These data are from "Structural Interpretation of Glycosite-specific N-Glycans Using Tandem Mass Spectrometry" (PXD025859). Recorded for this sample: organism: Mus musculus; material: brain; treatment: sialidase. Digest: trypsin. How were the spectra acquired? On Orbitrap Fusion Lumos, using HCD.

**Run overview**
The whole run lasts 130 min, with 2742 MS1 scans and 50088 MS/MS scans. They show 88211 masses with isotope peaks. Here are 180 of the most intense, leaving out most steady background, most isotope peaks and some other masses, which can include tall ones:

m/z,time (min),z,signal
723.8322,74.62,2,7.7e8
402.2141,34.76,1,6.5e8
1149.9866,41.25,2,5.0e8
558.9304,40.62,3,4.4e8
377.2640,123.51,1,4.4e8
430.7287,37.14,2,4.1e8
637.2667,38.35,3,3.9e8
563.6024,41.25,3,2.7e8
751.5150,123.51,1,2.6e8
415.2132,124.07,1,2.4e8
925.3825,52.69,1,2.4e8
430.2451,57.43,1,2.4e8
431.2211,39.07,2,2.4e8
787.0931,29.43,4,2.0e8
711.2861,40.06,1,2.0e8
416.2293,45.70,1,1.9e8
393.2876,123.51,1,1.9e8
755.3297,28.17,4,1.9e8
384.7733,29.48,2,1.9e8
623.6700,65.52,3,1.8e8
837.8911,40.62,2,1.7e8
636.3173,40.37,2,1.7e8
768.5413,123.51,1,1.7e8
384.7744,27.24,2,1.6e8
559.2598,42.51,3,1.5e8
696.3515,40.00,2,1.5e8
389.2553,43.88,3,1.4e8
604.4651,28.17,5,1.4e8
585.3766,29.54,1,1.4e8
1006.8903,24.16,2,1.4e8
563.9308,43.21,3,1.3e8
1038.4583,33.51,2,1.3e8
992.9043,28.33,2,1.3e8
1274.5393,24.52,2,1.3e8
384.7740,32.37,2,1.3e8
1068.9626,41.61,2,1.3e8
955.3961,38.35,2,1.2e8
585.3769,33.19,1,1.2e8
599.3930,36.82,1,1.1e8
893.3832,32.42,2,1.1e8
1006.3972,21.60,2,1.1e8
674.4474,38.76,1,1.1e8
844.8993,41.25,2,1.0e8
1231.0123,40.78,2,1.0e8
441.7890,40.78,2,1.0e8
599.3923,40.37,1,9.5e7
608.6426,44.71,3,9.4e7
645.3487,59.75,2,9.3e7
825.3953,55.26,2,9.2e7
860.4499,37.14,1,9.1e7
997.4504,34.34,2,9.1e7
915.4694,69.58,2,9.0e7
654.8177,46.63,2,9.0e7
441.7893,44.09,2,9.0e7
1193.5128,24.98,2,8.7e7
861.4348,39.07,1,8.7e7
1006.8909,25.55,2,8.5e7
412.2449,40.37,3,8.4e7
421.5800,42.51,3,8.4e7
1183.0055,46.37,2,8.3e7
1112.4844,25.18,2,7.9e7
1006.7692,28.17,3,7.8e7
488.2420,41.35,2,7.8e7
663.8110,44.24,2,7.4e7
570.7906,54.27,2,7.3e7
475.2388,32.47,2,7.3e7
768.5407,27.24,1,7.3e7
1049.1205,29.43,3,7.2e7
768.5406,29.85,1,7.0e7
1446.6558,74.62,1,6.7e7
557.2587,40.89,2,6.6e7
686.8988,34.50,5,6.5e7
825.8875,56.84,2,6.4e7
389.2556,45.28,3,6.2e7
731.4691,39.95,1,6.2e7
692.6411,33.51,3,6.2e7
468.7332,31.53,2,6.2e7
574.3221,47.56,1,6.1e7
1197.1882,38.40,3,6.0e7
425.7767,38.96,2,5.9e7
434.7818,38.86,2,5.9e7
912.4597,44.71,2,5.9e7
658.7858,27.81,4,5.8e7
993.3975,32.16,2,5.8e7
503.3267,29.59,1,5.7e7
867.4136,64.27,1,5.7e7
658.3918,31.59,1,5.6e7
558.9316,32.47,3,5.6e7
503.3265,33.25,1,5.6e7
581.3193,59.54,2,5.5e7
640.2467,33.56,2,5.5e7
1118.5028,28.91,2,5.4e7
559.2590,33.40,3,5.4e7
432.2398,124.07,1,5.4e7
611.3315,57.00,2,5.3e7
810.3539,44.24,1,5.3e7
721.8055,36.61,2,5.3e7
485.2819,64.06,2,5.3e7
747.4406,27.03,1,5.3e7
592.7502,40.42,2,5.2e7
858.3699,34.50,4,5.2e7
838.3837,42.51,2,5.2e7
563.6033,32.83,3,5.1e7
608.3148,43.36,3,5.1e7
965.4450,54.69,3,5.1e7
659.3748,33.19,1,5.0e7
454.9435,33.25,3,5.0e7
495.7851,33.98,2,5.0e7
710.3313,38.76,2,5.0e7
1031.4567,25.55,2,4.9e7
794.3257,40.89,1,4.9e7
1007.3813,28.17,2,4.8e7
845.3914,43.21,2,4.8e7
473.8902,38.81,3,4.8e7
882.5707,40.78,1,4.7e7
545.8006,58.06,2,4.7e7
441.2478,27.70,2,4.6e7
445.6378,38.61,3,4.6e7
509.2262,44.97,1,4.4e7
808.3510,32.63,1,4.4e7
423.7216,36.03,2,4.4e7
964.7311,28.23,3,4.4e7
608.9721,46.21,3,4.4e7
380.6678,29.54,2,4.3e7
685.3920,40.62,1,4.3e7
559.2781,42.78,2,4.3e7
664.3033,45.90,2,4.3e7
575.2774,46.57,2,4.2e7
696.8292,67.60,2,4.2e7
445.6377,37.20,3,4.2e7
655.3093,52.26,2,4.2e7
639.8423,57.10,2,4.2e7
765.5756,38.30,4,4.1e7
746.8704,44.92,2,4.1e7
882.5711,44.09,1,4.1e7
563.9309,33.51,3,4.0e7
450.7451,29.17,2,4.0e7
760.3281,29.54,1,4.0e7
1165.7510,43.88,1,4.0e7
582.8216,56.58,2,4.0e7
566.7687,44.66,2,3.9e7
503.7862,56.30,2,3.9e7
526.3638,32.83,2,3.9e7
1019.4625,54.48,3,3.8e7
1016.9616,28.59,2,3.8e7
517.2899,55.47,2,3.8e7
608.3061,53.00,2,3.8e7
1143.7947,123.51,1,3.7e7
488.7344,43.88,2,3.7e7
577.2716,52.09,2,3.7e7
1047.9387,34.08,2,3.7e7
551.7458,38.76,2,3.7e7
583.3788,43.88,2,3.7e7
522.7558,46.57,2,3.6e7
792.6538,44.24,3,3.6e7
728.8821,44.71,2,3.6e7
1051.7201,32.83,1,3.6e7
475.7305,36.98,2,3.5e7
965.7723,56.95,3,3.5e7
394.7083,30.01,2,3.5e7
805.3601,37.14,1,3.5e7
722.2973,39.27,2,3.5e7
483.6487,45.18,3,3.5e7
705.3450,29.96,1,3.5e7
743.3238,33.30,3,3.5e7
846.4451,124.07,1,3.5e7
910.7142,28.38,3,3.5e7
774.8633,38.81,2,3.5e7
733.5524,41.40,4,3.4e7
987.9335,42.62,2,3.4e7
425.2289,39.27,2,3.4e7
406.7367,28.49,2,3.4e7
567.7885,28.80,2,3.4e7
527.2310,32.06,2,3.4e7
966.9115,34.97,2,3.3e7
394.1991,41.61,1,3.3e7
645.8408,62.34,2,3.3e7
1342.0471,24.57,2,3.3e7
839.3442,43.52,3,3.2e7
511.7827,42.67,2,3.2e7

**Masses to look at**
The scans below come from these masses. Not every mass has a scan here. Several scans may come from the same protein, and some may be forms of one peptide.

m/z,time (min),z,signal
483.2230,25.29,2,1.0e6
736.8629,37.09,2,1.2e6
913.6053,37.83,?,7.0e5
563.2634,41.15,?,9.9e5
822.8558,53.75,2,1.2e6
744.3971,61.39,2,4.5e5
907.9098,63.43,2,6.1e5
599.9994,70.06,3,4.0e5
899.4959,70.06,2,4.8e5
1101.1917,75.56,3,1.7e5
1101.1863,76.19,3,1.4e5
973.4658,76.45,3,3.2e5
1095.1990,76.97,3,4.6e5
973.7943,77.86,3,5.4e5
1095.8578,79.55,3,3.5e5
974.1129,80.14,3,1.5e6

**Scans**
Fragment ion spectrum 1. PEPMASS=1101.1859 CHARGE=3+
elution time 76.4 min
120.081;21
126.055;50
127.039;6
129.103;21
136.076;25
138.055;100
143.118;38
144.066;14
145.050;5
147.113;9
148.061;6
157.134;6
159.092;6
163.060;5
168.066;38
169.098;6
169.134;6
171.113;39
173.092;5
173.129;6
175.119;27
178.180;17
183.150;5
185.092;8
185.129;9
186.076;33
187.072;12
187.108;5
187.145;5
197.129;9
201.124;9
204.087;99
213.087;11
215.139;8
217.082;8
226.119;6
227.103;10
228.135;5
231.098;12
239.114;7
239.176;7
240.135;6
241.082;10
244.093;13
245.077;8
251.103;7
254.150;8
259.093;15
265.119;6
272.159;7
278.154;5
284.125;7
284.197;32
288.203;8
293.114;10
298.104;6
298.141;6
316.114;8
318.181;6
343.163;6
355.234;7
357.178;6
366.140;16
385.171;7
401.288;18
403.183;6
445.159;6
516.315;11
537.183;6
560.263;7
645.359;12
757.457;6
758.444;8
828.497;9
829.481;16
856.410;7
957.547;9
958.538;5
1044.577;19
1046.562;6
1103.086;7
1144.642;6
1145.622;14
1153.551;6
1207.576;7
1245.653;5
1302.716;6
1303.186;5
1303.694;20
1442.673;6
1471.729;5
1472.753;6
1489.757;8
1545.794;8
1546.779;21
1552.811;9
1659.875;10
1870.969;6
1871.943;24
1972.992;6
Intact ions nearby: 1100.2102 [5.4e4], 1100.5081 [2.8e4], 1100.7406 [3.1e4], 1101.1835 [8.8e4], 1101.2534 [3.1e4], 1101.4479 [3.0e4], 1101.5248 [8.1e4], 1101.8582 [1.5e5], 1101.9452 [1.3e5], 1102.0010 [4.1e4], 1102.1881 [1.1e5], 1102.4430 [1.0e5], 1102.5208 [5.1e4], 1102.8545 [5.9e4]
Peak annotations:
* 175.119 = y1
* 288.203 = y2
* 401.288 = y3
* 516.315 = y4
* 645.359 = y5
* 758.444 = y6
* 829.481 = y7
* 957.547 = y8
* 1044.577 = y9
* 1145.622 = y10
* 1303.694 = y12
* 1489.757 = y14
* 1546.779 = y15
* 1659.875 = y16
* 1871.943 = y18
* 1972.992 = y19
* 171.113 = b2
* 284.197 = b3
* 355.234 = b4
* 1471.729 = y14-H2O
* 143.118 = a2
* 228.135 = internal IGG
* 244.093 = internal GGQ[Deamidated]
* 254.150 = internal LAS-H2O
* 272.159 = internal LAS
* 343.163 = internal DIGG
* 357.178 = internal IGGQ[Deamidated]
Assignment: AVLASM[Oxidation]DNENMHTPDIGGQ[Deamidated]GTTSQAIQ[Deamidated]DIIR
P(correct): 60%
Runners-up: AVLASMDNENM[Oxidation]HTPDIGGQ[Deamidated]GTTSQAIQ[Deamidated]DIIR (35%)
The peaks do not settle the modification site.
Source protein: Isocitrate dehydrogenase [NAD] subunit gamma 1, mitochondrial (Idh3g, P70404)

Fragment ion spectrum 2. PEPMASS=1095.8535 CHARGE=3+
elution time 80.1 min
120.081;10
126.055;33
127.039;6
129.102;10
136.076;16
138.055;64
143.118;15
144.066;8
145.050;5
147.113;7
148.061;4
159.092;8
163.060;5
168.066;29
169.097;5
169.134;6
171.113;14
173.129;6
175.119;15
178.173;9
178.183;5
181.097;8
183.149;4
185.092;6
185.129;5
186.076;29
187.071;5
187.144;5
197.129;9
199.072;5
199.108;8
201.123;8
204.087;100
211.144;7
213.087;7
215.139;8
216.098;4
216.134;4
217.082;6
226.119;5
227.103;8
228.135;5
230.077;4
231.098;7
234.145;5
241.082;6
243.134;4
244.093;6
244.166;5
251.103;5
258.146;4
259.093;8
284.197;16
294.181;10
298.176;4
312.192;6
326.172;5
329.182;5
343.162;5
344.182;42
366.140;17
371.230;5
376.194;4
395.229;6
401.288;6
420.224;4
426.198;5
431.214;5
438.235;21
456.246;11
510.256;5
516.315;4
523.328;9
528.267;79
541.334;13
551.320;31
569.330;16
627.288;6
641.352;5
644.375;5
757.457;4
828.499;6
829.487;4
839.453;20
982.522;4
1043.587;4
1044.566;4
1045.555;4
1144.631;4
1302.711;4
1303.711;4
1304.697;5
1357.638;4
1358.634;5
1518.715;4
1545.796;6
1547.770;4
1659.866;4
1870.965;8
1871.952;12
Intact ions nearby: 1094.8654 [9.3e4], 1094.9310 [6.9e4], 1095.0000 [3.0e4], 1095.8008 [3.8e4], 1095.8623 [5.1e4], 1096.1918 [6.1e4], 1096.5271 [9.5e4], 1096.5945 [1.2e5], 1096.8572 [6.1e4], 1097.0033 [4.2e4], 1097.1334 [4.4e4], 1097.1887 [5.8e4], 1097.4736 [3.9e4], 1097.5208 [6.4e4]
Peak annotations:
* 175.119 = y1
* 401.288 = y3
* 516.315 = y4
* 644.375 = y5
* 757.457 = y6
* 828.499 = y7
* 1043.587 = y9
* 1144.631 = y10
* 1302.711 = y12
* 1545.796 = y15
* 1870.965 = y18
* 171.113 = b2
* 284.197 = b3
* 143.118 = a2
* 1303.711 = y12 M+1
Assignment: AVLASMDNEN[Deamidated]MHTPDIGGQ[Deamidated]GTTSQAIQDIIR
P(correct): 40%
Runners-up: AVLASMDN[Deamidated]ENMHTPDIGGQ[Deamidated]GTTSQAIQDIIR (40%)
The peaks do not settle the modification site.
Source protein: Isocitrate dehydrogenase [NAD] subunit gamma 1, mitochondrial (Idh3g, P70404), if the peptide is right

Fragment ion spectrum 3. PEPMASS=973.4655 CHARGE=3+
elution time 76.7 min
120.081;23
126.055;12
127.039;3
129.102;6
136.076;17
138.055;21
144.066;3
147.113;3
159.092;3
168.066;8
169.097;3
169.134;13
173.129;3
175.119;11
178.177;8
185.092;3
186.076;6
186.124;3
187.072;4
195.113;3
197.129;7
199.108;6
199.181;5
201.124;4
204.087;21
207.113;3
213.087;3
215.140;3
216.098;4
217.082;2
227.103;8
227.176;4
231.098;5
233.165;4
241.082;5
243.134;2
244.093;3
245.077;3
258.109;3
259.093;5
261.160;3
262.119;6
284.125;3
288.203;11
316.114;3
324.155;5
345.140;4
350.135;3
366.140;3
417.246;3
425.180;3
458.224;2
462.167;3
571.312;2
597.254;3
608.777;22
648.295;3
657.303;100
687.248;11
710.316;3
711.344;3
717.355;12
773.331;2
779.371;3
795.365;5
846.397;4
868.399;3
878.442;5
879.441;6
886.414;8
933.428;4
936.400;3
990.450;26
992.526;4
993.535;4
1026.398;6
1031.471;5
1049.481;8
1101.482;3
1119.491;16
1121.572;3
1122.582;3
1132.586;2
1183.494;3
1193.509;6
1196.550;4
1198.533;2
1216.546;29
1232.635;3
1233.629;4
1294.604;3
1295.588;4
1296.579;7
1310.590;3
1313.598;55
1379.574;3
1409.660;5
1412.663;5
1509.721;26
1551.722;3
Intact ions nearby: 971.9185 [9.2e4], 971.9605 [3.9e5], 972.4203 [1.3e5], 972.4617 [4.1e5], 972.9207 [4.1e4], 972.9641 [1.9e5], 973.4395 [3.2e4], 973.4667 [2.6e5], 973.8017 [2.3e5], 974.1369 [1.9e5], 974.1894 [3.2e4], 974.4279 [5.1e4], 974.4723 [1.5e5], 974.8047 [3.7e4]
Peak annotations:
* 175.119 = y1
* 288.203 = y2
* 417.246 = y3
* 717.355 = y6
* 846.397 = y7
* 933.428 = y8
* 990.450 = y9
* 1119.491 = y10
* 1216.546 = y11
* 608.777 = y11^2+
* 1313.598 = y12
* 657.303 = y12^2+
* 1412.663 = y13
* 1509.721 = y14
* 227.176 = b2
* 571.312 = b5
* 886.414 = b8
* 1049.481 = b9
* 1196.550 = b10
* 1310.590 = b11
* 1409.660 = b12
* 1101.482 = y10-H2O
* 1198.533 = y11-H2O
* 1295.588 = y12-H2O
* 1296.579 = y12-NH3
* 648.295 = y12-H2O^2+
* 868.399 = b8-H2O
* 1031.471 = b9-H2O
* 199.181 = a2
* 169.134 = internal VP-CO
* 173.129 = internal LS-CO
* 187.072 = internal EG
* 195.113 = internal PP
* 197.129 = internal VP
* 199.108 = internal PE-CO
* 201.124 = internal LS
* 215.140 = internal EL-CO
* 216.098 = internal SQ
* 217.082 = internal SE
* 227.103 = internal PE
* 231.098 = internal EE-CO
* 241.082 = internal EE-H2O
* 243.134 = internal EL
* 244.093 = internal NE
* 258.109 = internal QE
* 259.093 = internal EE
* 262.119 = internal FN
* 284.125 = internal PEG
* 316.114 = internal EEG
* 324.155 = internal PPE
* 345.140 = internal SQE
* 350.135 = internal GEY
* 425.180 = internal YFN
* 458.224 = internal LSQE
* 597.254 = internal PPEGSE
* 120.081 = imm F
* 136.076 = imm Y
Assignment: LLSQEEGEYFNVPVPPEGSEGNEELR
P(correct): 99%
Runners-up: none
Source protein: Protein kinase C beta type (Prkcb, P68404)

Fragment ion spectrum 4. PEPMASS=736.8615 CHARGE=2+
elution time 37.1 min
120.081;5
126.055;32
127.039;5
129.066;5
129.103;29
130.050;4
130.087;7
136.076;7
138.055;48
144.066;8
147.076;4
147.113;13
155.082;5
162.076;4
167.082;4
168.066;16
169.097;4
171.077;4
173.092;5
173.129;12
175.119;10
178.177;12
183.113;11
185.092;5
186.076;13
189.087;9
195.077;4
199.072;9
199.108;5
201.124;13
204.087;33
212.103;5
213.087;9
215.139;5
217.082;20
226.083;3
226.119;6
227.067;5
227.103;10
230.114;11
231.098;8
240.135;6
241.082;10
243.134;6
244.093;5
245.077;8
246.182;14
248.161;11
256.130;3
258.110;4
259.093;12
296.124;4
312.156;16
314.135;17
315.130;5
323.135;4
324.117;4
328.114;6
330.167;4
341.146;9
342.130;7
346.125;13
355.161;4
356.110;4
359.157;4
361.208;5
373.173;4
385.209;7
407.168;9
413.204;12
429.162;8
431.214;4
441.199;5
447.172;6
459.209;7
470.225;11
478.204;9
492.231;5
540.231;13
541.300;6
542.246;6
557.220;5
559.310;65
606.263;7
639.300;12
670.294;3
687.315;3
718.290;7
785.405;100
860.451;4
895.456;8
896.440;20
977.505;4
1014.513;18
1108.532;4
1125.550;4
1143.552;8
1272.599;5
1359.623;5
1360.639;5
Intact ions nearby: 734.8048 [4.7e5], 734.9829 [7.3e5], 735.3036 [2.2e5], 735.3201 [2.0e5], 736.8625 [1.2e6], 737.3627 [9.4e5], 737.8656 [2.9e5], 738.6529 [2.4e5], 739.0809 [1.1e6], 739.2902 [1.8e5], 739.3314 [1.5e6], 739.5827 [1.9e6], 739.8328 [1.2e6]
Peak annotations:
* 147.113 = y1
* 246.182 = y2
* 361.208 = y3
* 559.310 = y5
* 785.405 = y7
* 1014.513 = y9
* 1143.552 = y10
* 1272.599 = y11
* 1359.623 = y12
* 201.124 = b2
* 330.167 = b3
* 459.209 = b4
* 129.103 = y1-H2O
* 130.087 = y1-NH3
* 541.300 = y5-H2O
* 895.456 = y8-H2O
* 896.440 = y8-NH3
* 1125.550 = y10-H2O
* 183.113 = b2-H2O
* 312.156 = b3-H2O
* 441.199 = b4-H2O
* 542.246 = b5-H2O
* 173.129 = a2
* 431.214 = a4
* 296.124 = internal PTD-H2O
* 314.135 = internal PTD
* 328.114 = internal SEE-H2O
* 341.146 = internal ETQ-H2O
* 346.125 = internal SEE
* 355.161 = internal QPE
* 359.157 = internal ETQ
* 413.204 = internal PTDV
* 447.172 = internal SEET
* 540.231 = internal PEPTD
* 639.300 = internal PEPTDV
Assignment: LSEETQPEPTDVK
P(correct): 99%
Runners-up: none
Source protein: Breast carcinoma-amplified sequence 1 homolog (Bcas1, Q80YN3)

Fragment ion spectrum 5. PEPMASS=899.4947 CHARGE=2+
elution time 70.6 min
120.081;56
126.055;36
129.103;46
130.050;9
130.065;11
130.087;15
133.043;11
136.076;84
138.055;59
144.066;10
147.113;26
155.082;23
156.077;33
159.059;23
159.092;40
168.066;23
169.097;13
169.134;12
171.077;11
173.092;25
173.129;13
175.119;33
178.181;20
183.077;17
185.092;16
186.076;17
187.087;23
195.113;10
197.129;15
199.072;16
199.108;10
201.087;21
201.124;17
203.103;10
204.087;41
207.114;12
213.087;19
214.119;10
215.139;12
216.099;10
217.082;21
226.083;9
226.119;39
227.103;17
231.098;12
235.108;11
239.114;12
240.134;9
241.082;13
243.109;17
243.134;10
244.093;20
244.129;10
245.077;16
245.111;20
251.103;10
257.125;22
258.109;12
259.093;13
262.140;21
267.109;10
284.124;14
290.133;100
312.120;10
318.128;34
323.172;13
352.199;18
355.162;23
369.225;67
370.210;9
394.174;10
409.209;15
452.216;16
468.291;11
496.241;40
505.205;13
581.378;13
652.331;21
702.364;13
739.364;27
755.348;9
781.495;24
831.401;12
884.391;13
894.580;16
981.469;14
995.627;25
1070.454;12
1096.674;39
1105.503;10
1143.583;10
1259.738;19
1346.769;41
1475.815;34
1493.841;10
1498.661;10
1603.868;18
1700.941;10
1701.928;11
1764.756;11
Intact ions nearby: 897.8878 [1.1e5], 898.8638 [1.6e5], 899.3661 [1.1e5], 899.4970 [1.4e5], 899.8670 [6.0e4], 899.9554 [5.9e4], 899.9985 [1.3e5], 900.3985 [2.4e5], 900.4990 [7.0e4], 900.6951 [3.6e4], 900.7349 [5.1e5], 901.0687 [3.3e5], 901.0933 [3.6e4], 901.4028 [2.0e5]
Peak annotations:
* 175.119 = y1
* 369.225 = y3
* 468.291 = y4
* 581.378 = y5
* 781.495 = y7
* 894.580 = y8
* 995.627 = y9
* 1096.674 = y10
* 1259.738 = y11
* 1346.769 = y12
* 1475.815 = y13
* 1603.868 = y14
* 195.113 = b2
* 323.172 = b3
* 452.216 = b4
* 352.199 = y3-NH3
* 355.162 = internal PQE
* 136.076 = imm Y
Assignment: PPQESYTTITVLVPPR
P(correct): 99%
Runners-up: none
Source protein: Cell adhesion molecule 1 (Cadm1, Q8R5M8)

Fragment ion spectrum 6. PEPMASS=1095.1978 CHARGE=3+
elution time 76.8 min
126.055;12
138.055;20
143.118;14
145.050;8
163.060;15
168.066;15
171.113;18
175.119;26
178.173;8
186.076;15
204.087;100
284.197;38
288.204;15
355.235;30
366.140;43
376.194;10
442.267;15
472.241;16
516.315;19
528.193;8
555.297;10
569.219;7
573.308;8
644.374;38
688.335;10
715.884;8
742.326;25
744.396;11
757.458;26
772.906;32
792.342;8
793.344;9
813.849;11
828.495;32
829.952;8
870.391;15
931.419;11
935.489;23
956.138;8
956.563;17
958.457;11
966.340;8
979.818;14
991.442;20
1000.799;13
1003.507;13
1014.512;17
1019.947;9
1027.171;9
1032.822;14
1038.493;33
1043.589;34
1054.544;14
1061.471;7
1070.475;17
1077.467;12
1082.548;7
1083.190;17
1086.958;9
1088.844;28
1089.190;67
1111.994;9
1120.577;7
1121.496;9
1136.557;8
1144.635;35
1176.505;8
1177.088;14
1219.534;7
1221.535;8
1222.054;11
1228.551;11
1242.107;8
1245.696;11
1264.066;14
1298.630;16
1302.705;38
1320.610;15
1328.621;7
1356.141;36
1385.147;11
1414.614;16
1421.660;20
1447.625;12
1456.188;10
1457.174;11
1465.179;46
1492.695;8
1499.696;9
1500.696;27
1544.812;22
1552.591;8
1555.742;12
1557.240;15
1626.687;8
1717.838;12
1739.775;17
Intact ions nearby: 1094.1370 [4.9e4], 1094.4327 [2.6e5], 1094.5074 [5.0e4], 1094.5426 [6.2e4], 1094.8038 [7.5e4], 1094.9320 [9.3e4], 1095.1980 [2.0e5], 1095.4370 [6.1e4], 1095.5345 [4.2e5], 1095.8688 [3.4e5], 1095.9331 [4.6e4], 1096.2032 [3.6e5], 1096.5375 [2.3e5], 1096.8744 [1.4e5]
Peak annotations:
* 175.119 = y1
* 288.204 = y2
* 516.315 = y4
* 644.374 = y5
* 757.458 = y6
* 828.495 = y7
* 956.563 = y8
* 1043.589 = y9
* 1144.635 = y10
* 1302.705 = y12
* 715.884 = y13^2+
* 744.396 = y14^2+
* 1544.812 = y15
* 772.906 = y15^2+
* 935.489 = y18^2+
* 1054.544 = y20^2+
* 1177.088 = y22^2+
* 1298.630 = y24^2+
* 1356.141 = y25^2+
* 1421.660 = y26^2+
* 1465.179 = y27^2+
* 1500.696 = y28^2+
* 1000.799 = y28^3+
* 1557.240 = y29^2+
* 1038.493 = y29^3+
* 171.113 = b2
* 284.197 = b3
* 355.235 = b4
* 442.267 = b5
* 573.308 = b6
* 688.335 = b7
* 931.419 = b9
* 1176.505 = b11
* 1414.614 = b13
* 1626.687 = b15
* 813.849 = b15^2+
* 1739.775 = b16
* 870.391 = b16^2+
* 991.442 = b19^2+
* 1019.947 = b20^2+
* 1070.475 = b21^2+
* 1228.551 = b24^2+
* 1264.066 = b25^2+
* 1320.610 = b26^2+
* 555.297 = b6-H2O
* 1061.471 = b21-H2O^2+
* 1111.994 = b22-H2O^2+
* 1219.534 = b24-H2O^2+
* 143.118 = a2
* 1089.190 = precursor-H2O^3+
Assignment: AVLASMDNENMHTPDIGGQGTTSQAIQDIIR
P(correct): 99%
Runners-up: none
Source protein: Isocitrate dehydrogenase [NAD] subunit gamma 1, mitochondrial (Idh3g, P70404)

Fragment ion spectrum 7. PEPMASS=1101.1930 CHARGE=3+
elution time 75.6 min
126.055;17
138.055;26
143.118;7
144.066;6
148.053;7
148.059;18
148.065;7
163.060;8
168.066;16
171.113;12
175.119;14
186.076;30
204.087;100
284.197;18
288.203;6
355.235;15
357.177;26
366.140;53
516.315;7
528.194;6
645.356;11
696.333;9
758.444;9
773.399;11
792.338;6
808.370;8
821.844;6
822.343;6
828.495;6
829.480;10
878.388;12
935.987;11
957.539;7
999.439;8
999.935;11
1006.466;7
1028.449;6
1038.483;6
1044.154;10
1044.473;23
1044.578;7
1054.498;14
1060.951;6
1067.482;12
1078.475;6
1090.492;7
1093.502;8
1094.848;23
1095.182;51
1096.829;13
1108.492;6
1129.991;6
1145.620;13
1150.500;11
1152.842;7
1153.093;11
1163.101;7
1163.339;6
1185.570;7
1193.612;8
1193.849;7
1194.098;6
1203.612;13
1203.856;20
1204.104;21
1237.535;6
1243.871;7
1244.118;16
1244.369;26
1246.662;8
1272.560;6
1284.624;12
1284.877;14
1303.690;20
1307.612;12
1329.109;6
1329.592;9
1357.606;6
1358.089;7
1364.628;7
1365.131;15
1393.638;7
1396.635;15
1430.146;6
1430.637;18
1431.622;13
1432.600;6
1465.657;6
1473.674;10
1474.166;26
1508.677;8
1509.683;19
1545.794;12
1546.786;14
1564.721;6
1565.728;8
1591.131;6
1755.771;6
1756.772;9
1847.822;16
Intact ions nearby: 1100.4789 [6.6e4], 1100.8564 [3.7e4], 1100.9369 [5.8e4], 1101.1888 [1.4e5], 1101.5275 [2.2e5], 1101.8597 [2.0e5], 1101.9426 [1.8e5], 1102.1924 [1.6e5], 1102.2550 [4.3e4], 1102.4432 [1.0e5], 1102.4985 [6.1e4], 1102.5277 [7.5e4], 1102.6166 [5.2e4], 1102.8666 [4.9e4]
Peak annotations:
* 175.119 = y1
* 288.203 = y2
* 516.315 = y4
* 645.356 = y5
* 758.444 = y6
* 829.480 = y7
* 957.539 = y8
* 1044.578 = y9
* 1145.620 = y10
* 1246.662 = y11
* 1303.690 = y12
* 1545.794 = y15
* 773.399 = y15^2+
* 935.987 = y18^2+
* 1185.570 = y22^2+
* 1364.628 = y25^2+
* 1430.146 = y26^2+
* 1473.674 = y27^2+
* 1006.466 = y28^3+
* 1565.728 = y29^2+
* 1044.154 = y29^3+
* 171.113 = b2
* 284.197 = b3
* 355.235 = b4
* 821.844 = b15^2+
* 1755.771 = b16
* 878.388 = b16^2+
* 999.439 = b19^2+
* 1078.475 = b21^2+
* 143.118 = a2
* 1094.848 = precursor-H2O^3+
* 1095.182 = precursor-NH3^3+
* 822.343 = b15^2+ M+1
* 999.935 = b19^2+ M+1
* 1365.131 = y25^2+ M+1
* 1430.637 = y26^2+ M+1
* 1474.166 = y27^2+ M+1
* 1546.786 = y15 M+1
* 1756.772 = b16 M+1
Assignment: AVLASMDNENM[Oxidation]HTPDIGGQGTTSQAIQ[Deamidated]DIIR with an M+1 precursor
P(correct): 85%
Runners-up: none
Source protein: Isocitrate dehydrogenase [NAD] subunit gamma 1, mitochondrial (Idh3g, P70404)

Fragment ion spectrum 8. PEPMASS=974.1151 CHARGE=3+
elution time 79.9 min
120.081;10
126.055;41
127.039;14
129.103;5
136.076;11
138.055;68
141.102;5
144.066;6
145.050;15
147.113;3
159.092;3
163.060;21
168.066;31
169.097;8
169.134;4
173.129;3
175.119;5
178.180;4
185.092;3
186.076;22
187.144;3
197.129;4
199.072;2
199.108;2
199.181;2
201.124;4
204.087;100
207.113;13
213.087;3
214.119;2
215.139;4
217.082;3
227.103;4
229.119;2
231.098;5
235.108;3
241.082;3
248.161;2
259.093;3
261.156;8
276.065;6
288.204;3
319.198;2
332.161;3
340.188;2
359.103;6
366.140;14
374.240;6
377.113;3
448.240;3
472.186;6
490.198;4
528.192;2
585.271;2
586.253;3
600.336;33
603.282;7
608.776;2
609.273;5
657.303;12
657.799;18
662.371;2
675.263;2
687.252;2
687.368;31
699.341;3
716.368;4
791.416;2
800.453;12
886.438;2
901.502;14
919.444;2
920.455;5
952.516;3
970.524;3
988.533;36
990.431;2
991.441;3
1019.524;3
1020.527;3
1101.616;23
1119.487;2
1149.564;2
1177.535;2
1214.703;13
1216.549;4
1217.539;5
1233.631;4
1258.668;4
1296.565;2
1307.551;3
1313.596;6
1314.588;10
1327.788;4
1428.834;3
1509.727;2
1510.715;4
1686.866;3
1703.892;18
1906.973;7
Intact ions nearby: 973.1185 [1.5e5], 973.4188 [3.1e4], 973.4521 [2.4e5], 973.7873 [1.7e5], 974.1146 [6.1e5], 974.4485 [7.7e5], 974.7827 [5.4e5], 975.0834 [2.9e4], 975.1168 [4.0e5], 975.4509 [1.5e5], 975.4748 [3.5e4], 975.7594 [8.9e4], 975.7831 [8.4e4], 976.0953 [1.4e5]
Peak annotations: no assignments
Assignment: not identified

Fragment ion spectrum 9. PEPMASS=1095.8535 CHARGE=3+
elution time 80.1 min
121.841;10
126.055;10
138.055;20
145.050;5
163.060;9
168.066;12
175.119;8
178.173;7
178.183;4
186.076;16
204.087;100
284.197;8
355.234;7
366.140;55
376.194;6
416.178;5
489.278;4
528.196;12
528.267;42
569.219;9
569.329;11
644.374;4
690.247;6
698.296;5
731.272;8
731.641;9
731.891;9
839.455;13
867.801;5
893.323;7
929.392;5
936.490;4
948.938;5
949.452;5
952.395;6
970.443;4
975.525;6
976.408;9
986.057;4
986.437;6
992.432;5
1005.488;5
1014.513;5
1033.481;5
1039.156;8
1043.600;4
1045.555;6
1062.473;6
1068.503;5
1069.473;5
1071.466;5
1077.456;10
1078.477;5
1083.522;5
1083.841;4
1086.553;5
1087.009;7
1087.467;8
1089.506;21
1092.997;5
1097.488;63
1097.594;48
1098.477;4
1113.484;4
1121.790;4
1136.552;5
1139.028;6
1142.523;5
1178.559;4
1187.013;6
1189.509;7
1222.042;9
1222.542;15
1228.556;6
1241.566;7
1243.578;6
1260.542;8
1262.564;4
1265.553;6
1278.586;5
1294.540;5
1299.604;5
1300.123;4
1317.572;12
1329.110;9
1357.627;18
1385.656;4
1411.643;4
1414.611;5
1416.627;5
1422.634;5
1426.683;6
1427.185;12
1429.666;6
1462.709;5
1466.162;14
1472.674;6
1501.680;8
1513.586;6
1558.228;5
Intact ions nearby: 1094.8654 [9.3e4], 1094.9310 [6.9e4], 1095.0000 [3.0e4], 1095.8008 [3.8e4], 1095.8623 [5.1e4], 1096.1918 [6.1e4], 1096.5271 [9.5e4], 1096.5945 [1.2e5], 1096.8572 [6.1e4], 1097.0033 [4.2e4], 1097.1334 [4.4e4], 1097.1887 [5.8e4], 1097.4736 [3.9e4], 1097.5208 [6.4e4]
Peak annotations:
* 175.119 = y1
* 644.374 = y5
* 1043.600 = y9
* 1299.604 = y24^2+
* 1422.634 = y26^2+
* 1466.162 = y27^2+
* 1501.680 = y28^2+
* 1558.228 = y29^2+
* 1039.156 = y29^3+
* 284.197 = b3
* 355.234 = b4
* 992.432 = b19^2+
* 1071.466 = b21^2+
* 1062.473 = b21-H2O^2+
* 1113.484 = b22-NH3^2+
Assignment: AVLASMDN[Deamidated]ENMHTPDIGGQ[Deamidated]GTTSQAIQDIIR
P(correct): 20%
Runners-up: AVLASMDNEN[Deamidated]MHTPDIGGQ[Deamidated]GTTSQAIQDIIR (20%); AVLASMDN[Deamidated]EN[Deamidated]MHTPDIGGQGTTSQAIQDIIR (10%); AVLASMDNENMHTPDIGGQ[Deamidated]GTTSQ[Deamidated]AIQDIIR (5%)
The peaks do not settle the modification site.
Source protein: Isocitrate dehydrogenase [NAD] subunit gamma 1, mitochondrial (Idh3g, P70404), if the peptide is right

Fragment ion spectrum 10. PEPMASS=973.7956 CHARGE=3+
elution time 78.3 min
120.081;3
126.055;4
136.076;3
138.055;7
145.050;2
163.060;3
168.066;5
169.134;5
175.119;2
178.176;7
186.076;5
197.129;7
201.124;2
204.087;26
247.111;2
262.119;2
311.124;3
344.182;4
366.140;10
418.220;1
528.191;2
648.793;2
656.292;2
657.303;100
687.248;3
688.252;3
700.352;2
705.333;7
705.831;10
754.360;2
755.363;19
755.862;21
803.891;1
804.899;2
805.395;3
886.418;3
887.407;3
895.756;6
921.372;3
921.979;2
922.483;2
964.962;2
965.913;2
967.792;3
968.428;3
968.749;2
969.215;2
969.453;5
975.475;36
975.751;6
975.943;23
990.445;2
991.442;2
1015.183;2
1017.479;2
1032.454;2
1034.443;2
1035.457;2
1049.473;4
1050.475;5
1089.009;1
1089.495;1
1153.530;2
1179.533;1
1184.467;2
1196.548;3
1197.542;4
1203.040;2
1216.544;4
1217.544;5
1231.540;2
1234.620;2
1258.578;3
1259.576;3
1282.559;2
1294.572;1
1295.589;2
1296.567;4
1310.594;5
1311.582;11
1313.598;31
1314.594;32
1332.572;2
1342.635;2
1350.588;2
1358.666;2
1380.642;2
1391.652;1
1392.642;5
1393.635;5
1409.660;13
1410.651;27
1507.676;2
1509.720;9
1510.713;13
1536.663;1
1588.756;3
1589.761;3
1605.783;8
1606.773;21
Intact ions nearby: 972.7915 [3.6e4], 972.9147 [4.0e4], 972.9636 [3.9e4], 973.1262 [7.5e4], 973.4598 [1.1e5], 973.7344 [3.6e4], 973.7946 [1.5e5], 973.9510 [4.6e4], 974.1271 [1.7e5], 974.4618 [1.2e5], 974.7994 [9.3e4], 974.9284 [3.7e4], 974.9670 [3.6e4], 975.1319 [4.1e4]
Against scan 3, the neutral mass is about 0.99 Da heavier. The peaks in common include that scan's b9, b10, y1, y9, y11, y12, y12^2+ and y14. Shifted by that mass: that scan's b11 to 1311.582, b12 to 1410.651.
Peak annotations:
* 175.119 = y1
* 990.445 = y9
* 1216.544 = y11
* 1313.598 = y12
* 657.303 = y12^2+
* 1509.720 = y14
* 755.363 = y14^2+
* 804.899 = y15^2+
* 1017.479 = y18^2+
* 700.352 = b6
* 886.418 = b8
* 1049.473 = b9
* 1196.548 = b10
* 1311.582 = b11
* 1410.651 = b12
* 1606.773 = b14
* 1295.589 = y12-H2O
* 1296.567 = y12-NH3
* 648.793 = y12-NH3^2+
* 1032.454 = b9-NH3
* 1179.533 = b10-NH3
* 1392.642 = b12-H2O
* 1588.756 = b14-H2O
* 967.792 = precursor-H2O^3+
* 169.134 = internal VP-CO
* 197.129 = internal VP
* 201.124 = internal LS
* 120.081 = imm F
* 136.076 = imm Y
* 755.862 = y14^2+ M+1
* 805.395 = y15^2+ M+1
* 991.442 = y9 M+1
* 1050.475 = b9 M+1
* 1217.544 = y11 M+1
* 1314.594 = y12 M+1
* 1393.635 = b12-H2O M+1
* 1510.713 = y14 M+1
* 1589.761 = b14-H2O M+1
Assignment: LLSQEEGEYFN[Deamidated]VPVPPEGSEGNEELR
P(correct): 60%
Runners-up: LLSQEEGEYFNVPVPPEGSEGNEELR with an M+1 precursor (25%)
Either deamidation, or the instrument picked a heavier isotope.
Source protein: Protein kinase C beta type (Prkcb, P68404), if the peptide is right

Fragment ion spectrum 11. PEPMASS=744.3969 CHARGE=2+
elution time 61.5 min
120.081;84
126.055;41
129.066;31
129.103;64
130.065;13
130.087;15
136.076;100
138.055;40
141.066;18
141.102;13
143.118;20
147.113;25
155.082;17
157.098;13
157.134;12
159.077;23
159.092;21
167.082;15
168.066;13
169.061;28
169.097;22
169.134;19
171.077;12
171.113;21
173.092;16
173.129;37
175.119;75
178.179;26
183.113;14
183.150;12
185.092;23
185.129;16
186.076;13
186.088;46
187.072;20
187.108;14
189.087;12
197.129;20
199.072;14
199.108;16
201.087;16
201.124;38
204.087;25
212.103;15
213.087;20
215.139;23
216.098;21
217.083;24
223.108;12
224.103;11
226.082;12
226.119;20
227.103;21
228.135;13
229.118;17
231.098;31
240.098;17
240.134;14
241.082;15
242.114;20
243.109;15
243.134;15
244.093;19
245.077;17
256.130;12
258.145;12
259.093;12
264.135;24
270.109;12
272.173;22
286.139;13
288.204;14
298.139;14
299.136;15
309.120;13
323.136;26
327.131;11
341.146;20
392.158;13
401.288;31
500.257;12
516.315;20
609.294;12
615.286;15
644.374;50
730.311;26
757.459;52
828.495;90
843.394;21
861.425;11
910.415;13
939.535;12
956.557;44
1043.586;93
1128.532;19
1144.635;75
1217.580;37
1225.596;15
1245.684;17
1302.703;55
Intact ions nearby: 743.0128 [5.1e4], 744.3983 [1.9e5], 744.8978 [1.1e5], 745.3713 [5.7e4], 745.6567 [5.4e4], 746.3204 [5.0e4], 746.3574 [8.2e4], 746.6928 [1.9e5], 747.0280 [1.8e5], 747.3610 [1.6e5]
Against scan 6, this peptide measures about 1795.79 Da lighter. Recurring here: that scan's y4, y5, y6, y7, y8, y9, y10 and y12.
Peak annotations:
* 175.119 = y1
* 288.204 = y2
* 401.288 = y3
* 516.315 = y4
* 644.374 = y5
* 757.459 = y6
* 828.495 = y7
* 956.557 = y8
* 1043.586 = y9
* 1144.635 = y10
* 1245.684 = y11
* 1302.703 = y12
* 186.088 = b2
* 243.109 = b3
* 939.535 = y8-NH3
* 169.061 = b2-NH3
* 226.082 = b3-NH3
* 327.131 = b4-NH3
Assignment: GQGTTSQAIQDIIR
P(correct): 99%
Runners-up: none
Source protein: Isocitrate dehydrogenase [NAD] subunit gamma 1, mitochondrial (Idh3g, P70404)

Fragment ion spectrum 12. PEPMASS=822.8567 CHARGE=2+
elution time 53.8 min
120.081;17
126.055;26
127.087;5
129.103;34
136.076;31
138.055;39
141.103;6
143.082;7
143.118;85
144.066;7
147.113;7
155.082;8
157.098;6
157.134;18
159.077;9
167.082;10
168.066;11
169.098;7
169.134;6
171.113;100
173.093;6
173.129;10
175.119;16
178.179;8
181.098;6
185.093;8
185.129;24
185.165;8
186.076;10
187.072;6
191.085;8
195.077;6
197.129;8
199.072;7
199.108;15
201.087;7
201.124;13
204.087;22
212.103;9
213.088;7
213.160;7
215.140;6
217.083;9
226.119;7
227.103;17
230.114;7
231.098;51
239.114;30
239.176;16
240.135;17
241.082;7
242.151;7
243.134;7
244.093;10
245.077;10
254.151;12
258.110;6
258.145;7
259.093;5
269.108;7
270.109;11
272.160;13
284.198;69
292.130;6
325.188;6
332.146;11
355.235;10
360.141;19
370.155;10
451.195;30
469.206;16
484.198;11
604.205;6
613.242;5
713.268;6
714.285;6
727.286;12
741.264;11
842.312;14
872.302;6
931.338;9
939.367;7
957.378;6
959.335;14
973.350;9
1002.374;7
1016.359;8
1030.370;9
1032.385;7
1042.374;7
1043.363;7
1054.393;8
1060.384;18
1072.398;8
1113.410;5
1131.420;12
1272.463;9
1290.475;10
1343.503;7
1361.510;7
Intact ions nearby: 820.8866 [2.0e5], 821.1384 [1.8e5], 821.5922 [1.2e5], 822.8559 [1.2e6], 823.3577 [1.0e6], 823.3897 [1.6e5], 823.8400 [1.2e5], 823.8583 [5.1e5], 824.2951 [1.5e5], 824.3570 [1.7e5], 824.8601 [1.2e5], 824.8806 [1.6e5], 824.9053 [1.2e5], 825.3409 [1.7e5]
Against scan 6, the neutral mass is about 1638.87 Da lighter. Shared peaks include that scan's b2, b3 and b4.
Peak annotations:
* 231.098 = y2
* 332.146 = y3
* 469.206 = y4
* 714.285 = y6
* 957.378 = y8
* 1072.398 = y9
* 1290.475 = y11
* 1361.510 = y12
* 171.113 = b2
* 284.198 = b3
* 355.235 = b4
* 213.088 = y2-H2O
* 451.195 = y4-H2O
* 939.367 = y8-H2O
* 1054.393 = y9-H2O
* 1272.463 = y11-H2O
* 1343.503 = y12-H2O
* 143.118 = a2
* 254.151 = internal LAS-H2O
* 272.160 = internal LAS
* 370.155 = internal MHT
* 484.198 = internal NMHT
Assignment: AVLASMDNENMHTPD
P(correct): 99%
Runners-up: none
Source protein: Isocitrate dehydrogenase [NAD] subunit gamma 1, mitochondrial (Idh3g, P70404)

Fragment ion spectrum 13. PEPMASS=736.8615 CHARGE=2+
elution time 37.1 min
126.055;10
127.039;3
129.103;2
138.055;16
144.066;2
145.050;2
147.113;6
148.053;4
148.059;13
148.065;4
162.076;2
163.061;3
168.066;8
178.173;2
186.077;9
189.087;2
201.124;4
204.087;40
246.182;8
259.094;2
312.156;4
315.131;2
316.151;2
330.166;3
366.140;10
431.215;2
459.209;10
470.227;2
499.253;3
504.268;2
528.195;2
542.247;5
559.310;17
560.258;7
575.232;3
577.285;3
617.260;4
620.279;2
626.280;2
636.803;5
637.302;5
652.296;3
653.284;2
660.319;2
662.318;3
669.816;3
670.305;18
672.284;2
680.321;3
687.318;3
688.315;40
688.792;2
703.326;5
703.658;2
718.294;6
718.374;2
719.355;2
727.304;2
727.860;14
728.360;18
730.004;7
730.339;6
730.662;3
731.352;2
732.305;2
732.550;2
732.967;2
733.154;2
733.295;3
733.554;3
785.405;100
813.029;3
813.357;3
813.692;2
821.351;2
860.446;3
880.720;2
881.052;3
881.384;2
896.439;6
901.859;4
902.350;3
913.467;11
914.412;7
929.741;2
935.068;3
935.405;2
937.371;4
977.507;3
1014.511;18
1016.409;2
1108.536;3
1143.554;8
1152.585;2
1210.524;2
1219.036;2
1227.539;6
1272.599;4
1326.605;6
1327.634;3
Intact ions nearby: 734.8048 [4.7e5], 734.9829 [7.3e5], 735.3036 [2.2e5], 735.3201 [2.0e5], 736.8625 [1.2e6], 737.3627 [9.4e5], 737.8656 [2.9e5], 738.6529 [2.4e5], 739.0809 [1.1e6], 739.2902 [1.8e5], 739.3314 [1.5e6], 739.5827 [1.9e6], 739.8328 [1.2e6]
The same precursor as scan 4 and at about the same time. Recurring here: that scan's b4, y1, y2, y5, y7, y9, y10 and y11.
Peak annotations:
* 147.113 = y1
* 246.182 = y2
* 559.310 = y5
* 785.405 = y7
* 913.467 = y8
* 1014.511 = y9
* 1143.554 = y10
* 1272.599 = y11
* 636.803 = y11^2+
* 680.321 = y12^2+
* 201.124 = b2
* 330.166 = b3
* 459.209 = b4
* 560.258 = b5
* 688.315 = b6
* 914.412 = b8
* 1227.539 = b11
* 1326.605 = b12
* 129.103 = y1-H2O
* 896.439 = y8-NH3
* 312.156 = b3-H2O
* 542.247 = b5-H2O
* 670.305 = b6-H2O
* 1210.524 = b11-NH3
* 431.215 = a4
* 660.319 = a6
* 727.860 = precursor-H2O^2+
* 259.094 = internal EE
* 316.151 = internal TDV
* 637.302 = y11^2+ M+1
* 728.360 = precursor-H2O^2+ M+1
Assignment: LSEETQPEPTDVK
P(correct): 99%
Runners-up: none
Source protein: Breast carcinoma-amplified sequence 1 homolog (Bcas1, Q80YN3)

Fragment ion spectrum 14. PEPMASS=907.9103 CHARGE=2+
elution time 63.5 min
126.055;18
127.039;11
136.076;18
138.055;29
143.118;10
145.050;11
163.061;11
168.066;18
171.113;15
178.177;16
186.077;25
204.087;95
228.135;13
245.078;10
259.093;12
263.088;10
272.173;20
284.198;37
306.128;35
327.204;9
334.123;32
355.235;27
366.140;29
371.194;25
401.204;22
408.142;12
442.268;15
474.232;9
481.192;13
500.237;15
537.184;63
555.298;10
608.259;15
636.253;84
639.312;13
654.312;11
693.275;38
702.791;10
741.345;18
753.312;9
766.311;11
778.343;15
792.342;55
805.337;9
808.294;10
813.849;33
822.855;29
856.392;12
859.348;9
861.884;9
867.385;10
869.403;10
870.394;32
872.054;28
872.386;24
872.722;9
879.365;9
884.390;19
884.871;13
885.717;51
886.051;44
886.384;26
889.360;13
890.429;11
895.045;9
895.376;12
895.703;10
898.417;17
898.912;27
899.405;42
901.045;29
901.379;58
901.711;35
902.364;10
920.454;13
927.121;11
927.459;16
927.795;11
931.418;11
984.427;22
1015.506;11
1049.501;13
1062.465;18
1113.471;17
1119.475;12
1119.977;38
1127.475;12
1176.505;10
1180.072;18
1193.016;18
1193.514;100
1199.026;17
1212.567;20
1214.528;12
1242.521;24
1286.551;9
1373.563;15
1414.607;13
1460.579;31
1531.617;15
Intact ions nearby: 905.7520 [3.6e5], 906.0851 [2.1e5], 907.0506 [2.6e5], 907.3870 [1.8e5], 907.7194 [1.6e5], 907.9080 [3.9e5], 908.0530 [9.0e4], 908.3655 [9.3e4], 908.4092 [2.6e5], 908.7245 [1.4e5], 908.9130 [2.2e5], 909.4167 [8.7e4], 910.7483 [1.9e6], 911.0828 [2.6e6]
Relative to scan 12, this peptide measures about 170.11 Da heavier. The peaks in common include scan 12's b2, b3 and b4. Shifted by that mass: that scan's y2 to 401.204 (y4 here), y4 to 639.312 (y6 here), y6 to 884.390 (y8 here), y8 to 1127.475 (y10 here), y9 to 1242.521 (y11 here).
Peak annotations:
* 401.204 = y4
* 639.312 = y6
* 884.390 = y8
* 1127.475 = y10
* 1242.521 = y11
* 1373.563 = y12
* 1460.579 = y13
* 1531.617 = y14
* 766.311 = y14^2+
* 822.855 = y15^2+
* 872.386 = y16^2+
* 171.113 = b2
* 284.198 = b3
* 355.235 = b4
* 442.268 = b5
* 931.418 = b9
* 1176.505 = b11
* 1414.607 = b13
* 813.849 = b15^2+
* 870.394 = b16^2+
* 555.298 = b6-H2O
* 805.337 = b15-NH3^2+
* 861.884 = b16-NH3^2+
* 143.118 = a2
* 898.912 = precursor-H2O^2+
* 899.405 = precursor-NH3^2+
Assignment: AVLASMDNENMHTPDIG
P(correct): 99%
Runners-up: none
Source protein: Isocitrate dehydrogenase [NAD] subunit gamma 1, mitochondrial (Idh3g, P70404)

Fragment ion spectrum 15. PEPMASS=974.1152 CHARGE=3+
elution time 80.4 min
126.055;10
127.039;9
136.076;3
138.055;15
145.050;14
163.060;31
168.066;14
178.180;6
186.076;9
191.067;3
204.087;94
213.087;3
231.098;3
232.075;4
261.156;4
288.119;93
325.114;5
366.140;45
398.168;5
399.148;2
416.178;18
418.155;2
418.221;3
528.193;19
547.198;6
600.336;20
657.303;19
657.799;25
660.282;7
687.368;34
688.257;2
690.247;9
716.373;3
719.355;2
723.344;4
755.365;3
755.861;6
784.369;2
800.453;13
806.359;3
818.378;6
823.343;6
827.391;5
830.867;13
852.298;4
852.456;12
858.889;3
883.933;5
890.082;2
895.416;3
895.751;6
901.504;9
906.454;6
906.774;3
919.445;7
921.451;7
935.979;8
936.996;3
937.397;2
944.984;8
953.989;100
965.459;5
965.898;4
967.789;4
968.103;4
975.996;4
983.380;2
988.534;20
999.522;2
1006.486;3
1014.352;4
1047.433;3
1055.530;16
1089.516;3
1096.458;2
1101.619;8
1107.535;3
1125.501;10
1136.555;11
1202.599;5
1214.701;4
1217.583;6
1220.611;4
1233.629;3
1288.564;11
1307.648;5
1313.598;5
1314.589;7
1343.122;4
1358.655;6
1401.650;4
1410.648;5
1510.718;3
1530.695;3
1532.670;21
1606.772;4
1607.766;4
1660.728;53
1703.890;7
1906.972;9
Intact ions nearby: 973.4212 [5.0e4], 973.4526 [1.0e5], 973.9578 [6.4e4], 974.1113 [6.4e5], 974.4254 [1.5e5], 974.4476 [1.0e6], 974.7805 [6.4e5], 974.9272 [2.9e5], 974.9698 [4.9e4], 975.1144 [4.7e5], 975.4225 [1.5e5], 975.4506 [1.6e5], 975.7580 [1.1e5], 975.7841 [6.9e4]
Peak annotations: no assignments
Assignment: no peptide assigned

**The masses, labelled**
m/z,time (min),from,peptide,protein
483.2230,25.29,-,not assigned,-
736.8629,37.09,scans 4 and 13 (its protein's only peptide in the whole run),LSEETQPEPTDVK,Bcas1 (rests on one peptide)
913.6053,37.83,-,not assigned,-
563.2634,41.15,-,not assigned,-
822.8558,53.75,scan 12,AVLASMDNENMHTPD,Idh3g
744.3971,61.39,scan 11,GQGTTSQAIQDIIR,Idh3g
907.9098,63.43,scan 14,AVLASMDNENMHTPDIG,Idh3g
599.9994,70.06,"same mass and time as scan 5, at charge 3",PPQESYTTITVLVPPR,Cadm1
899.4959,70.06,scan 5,PPQESYTTITVLVPPR,Cadm1
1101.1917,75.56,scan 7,AVLASMDNENM[Oxidation]HTPDIGGQGTTSQAIQ[Deamidated]DIIR with an M+1 precursor,Idh3g
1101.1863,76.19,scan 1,AVLASM[Oxidation]DNENMHTPDIGGQ[Deamidated]GTTSQAIQ[Deamidated]DIIR (site uncertain),Idh3g
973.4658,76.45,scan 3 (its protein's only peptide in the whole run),LLSQEEGEYFNVPVPPEGSEGNEELR,Prkcb (rests on one peptide)
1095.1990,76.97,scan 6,AVLASMDNENMHTPDIGGQGTTSQAIQDIIR,Idh3g
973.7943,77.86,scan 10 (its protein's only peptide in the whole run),LLSQEEGEYFN[Deamidated]VPVPPEGSEGNEELR (uncertain),"Prkcb, if the peptide is right (rests on one peptide)"
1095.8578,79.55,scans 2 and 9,AVLASMDNEN[Deamidated]MHTPDIGGQ[Deamidated]GTTSQAIQDIIR (only a guess),"Idh3g, if the peptide is right"
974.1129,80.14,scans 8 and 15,not assigned,-

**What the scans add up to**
- Scans 1, 6, 7, 11, 12 and 14: 4 peptides of Isocitrate dehydrogenase [NAD] subunit gamma 1, mitochondrial (Idh3g, P70404). These scans cover residues 351-381 of its 393 residues. Scans 2 and 9 may belong here too.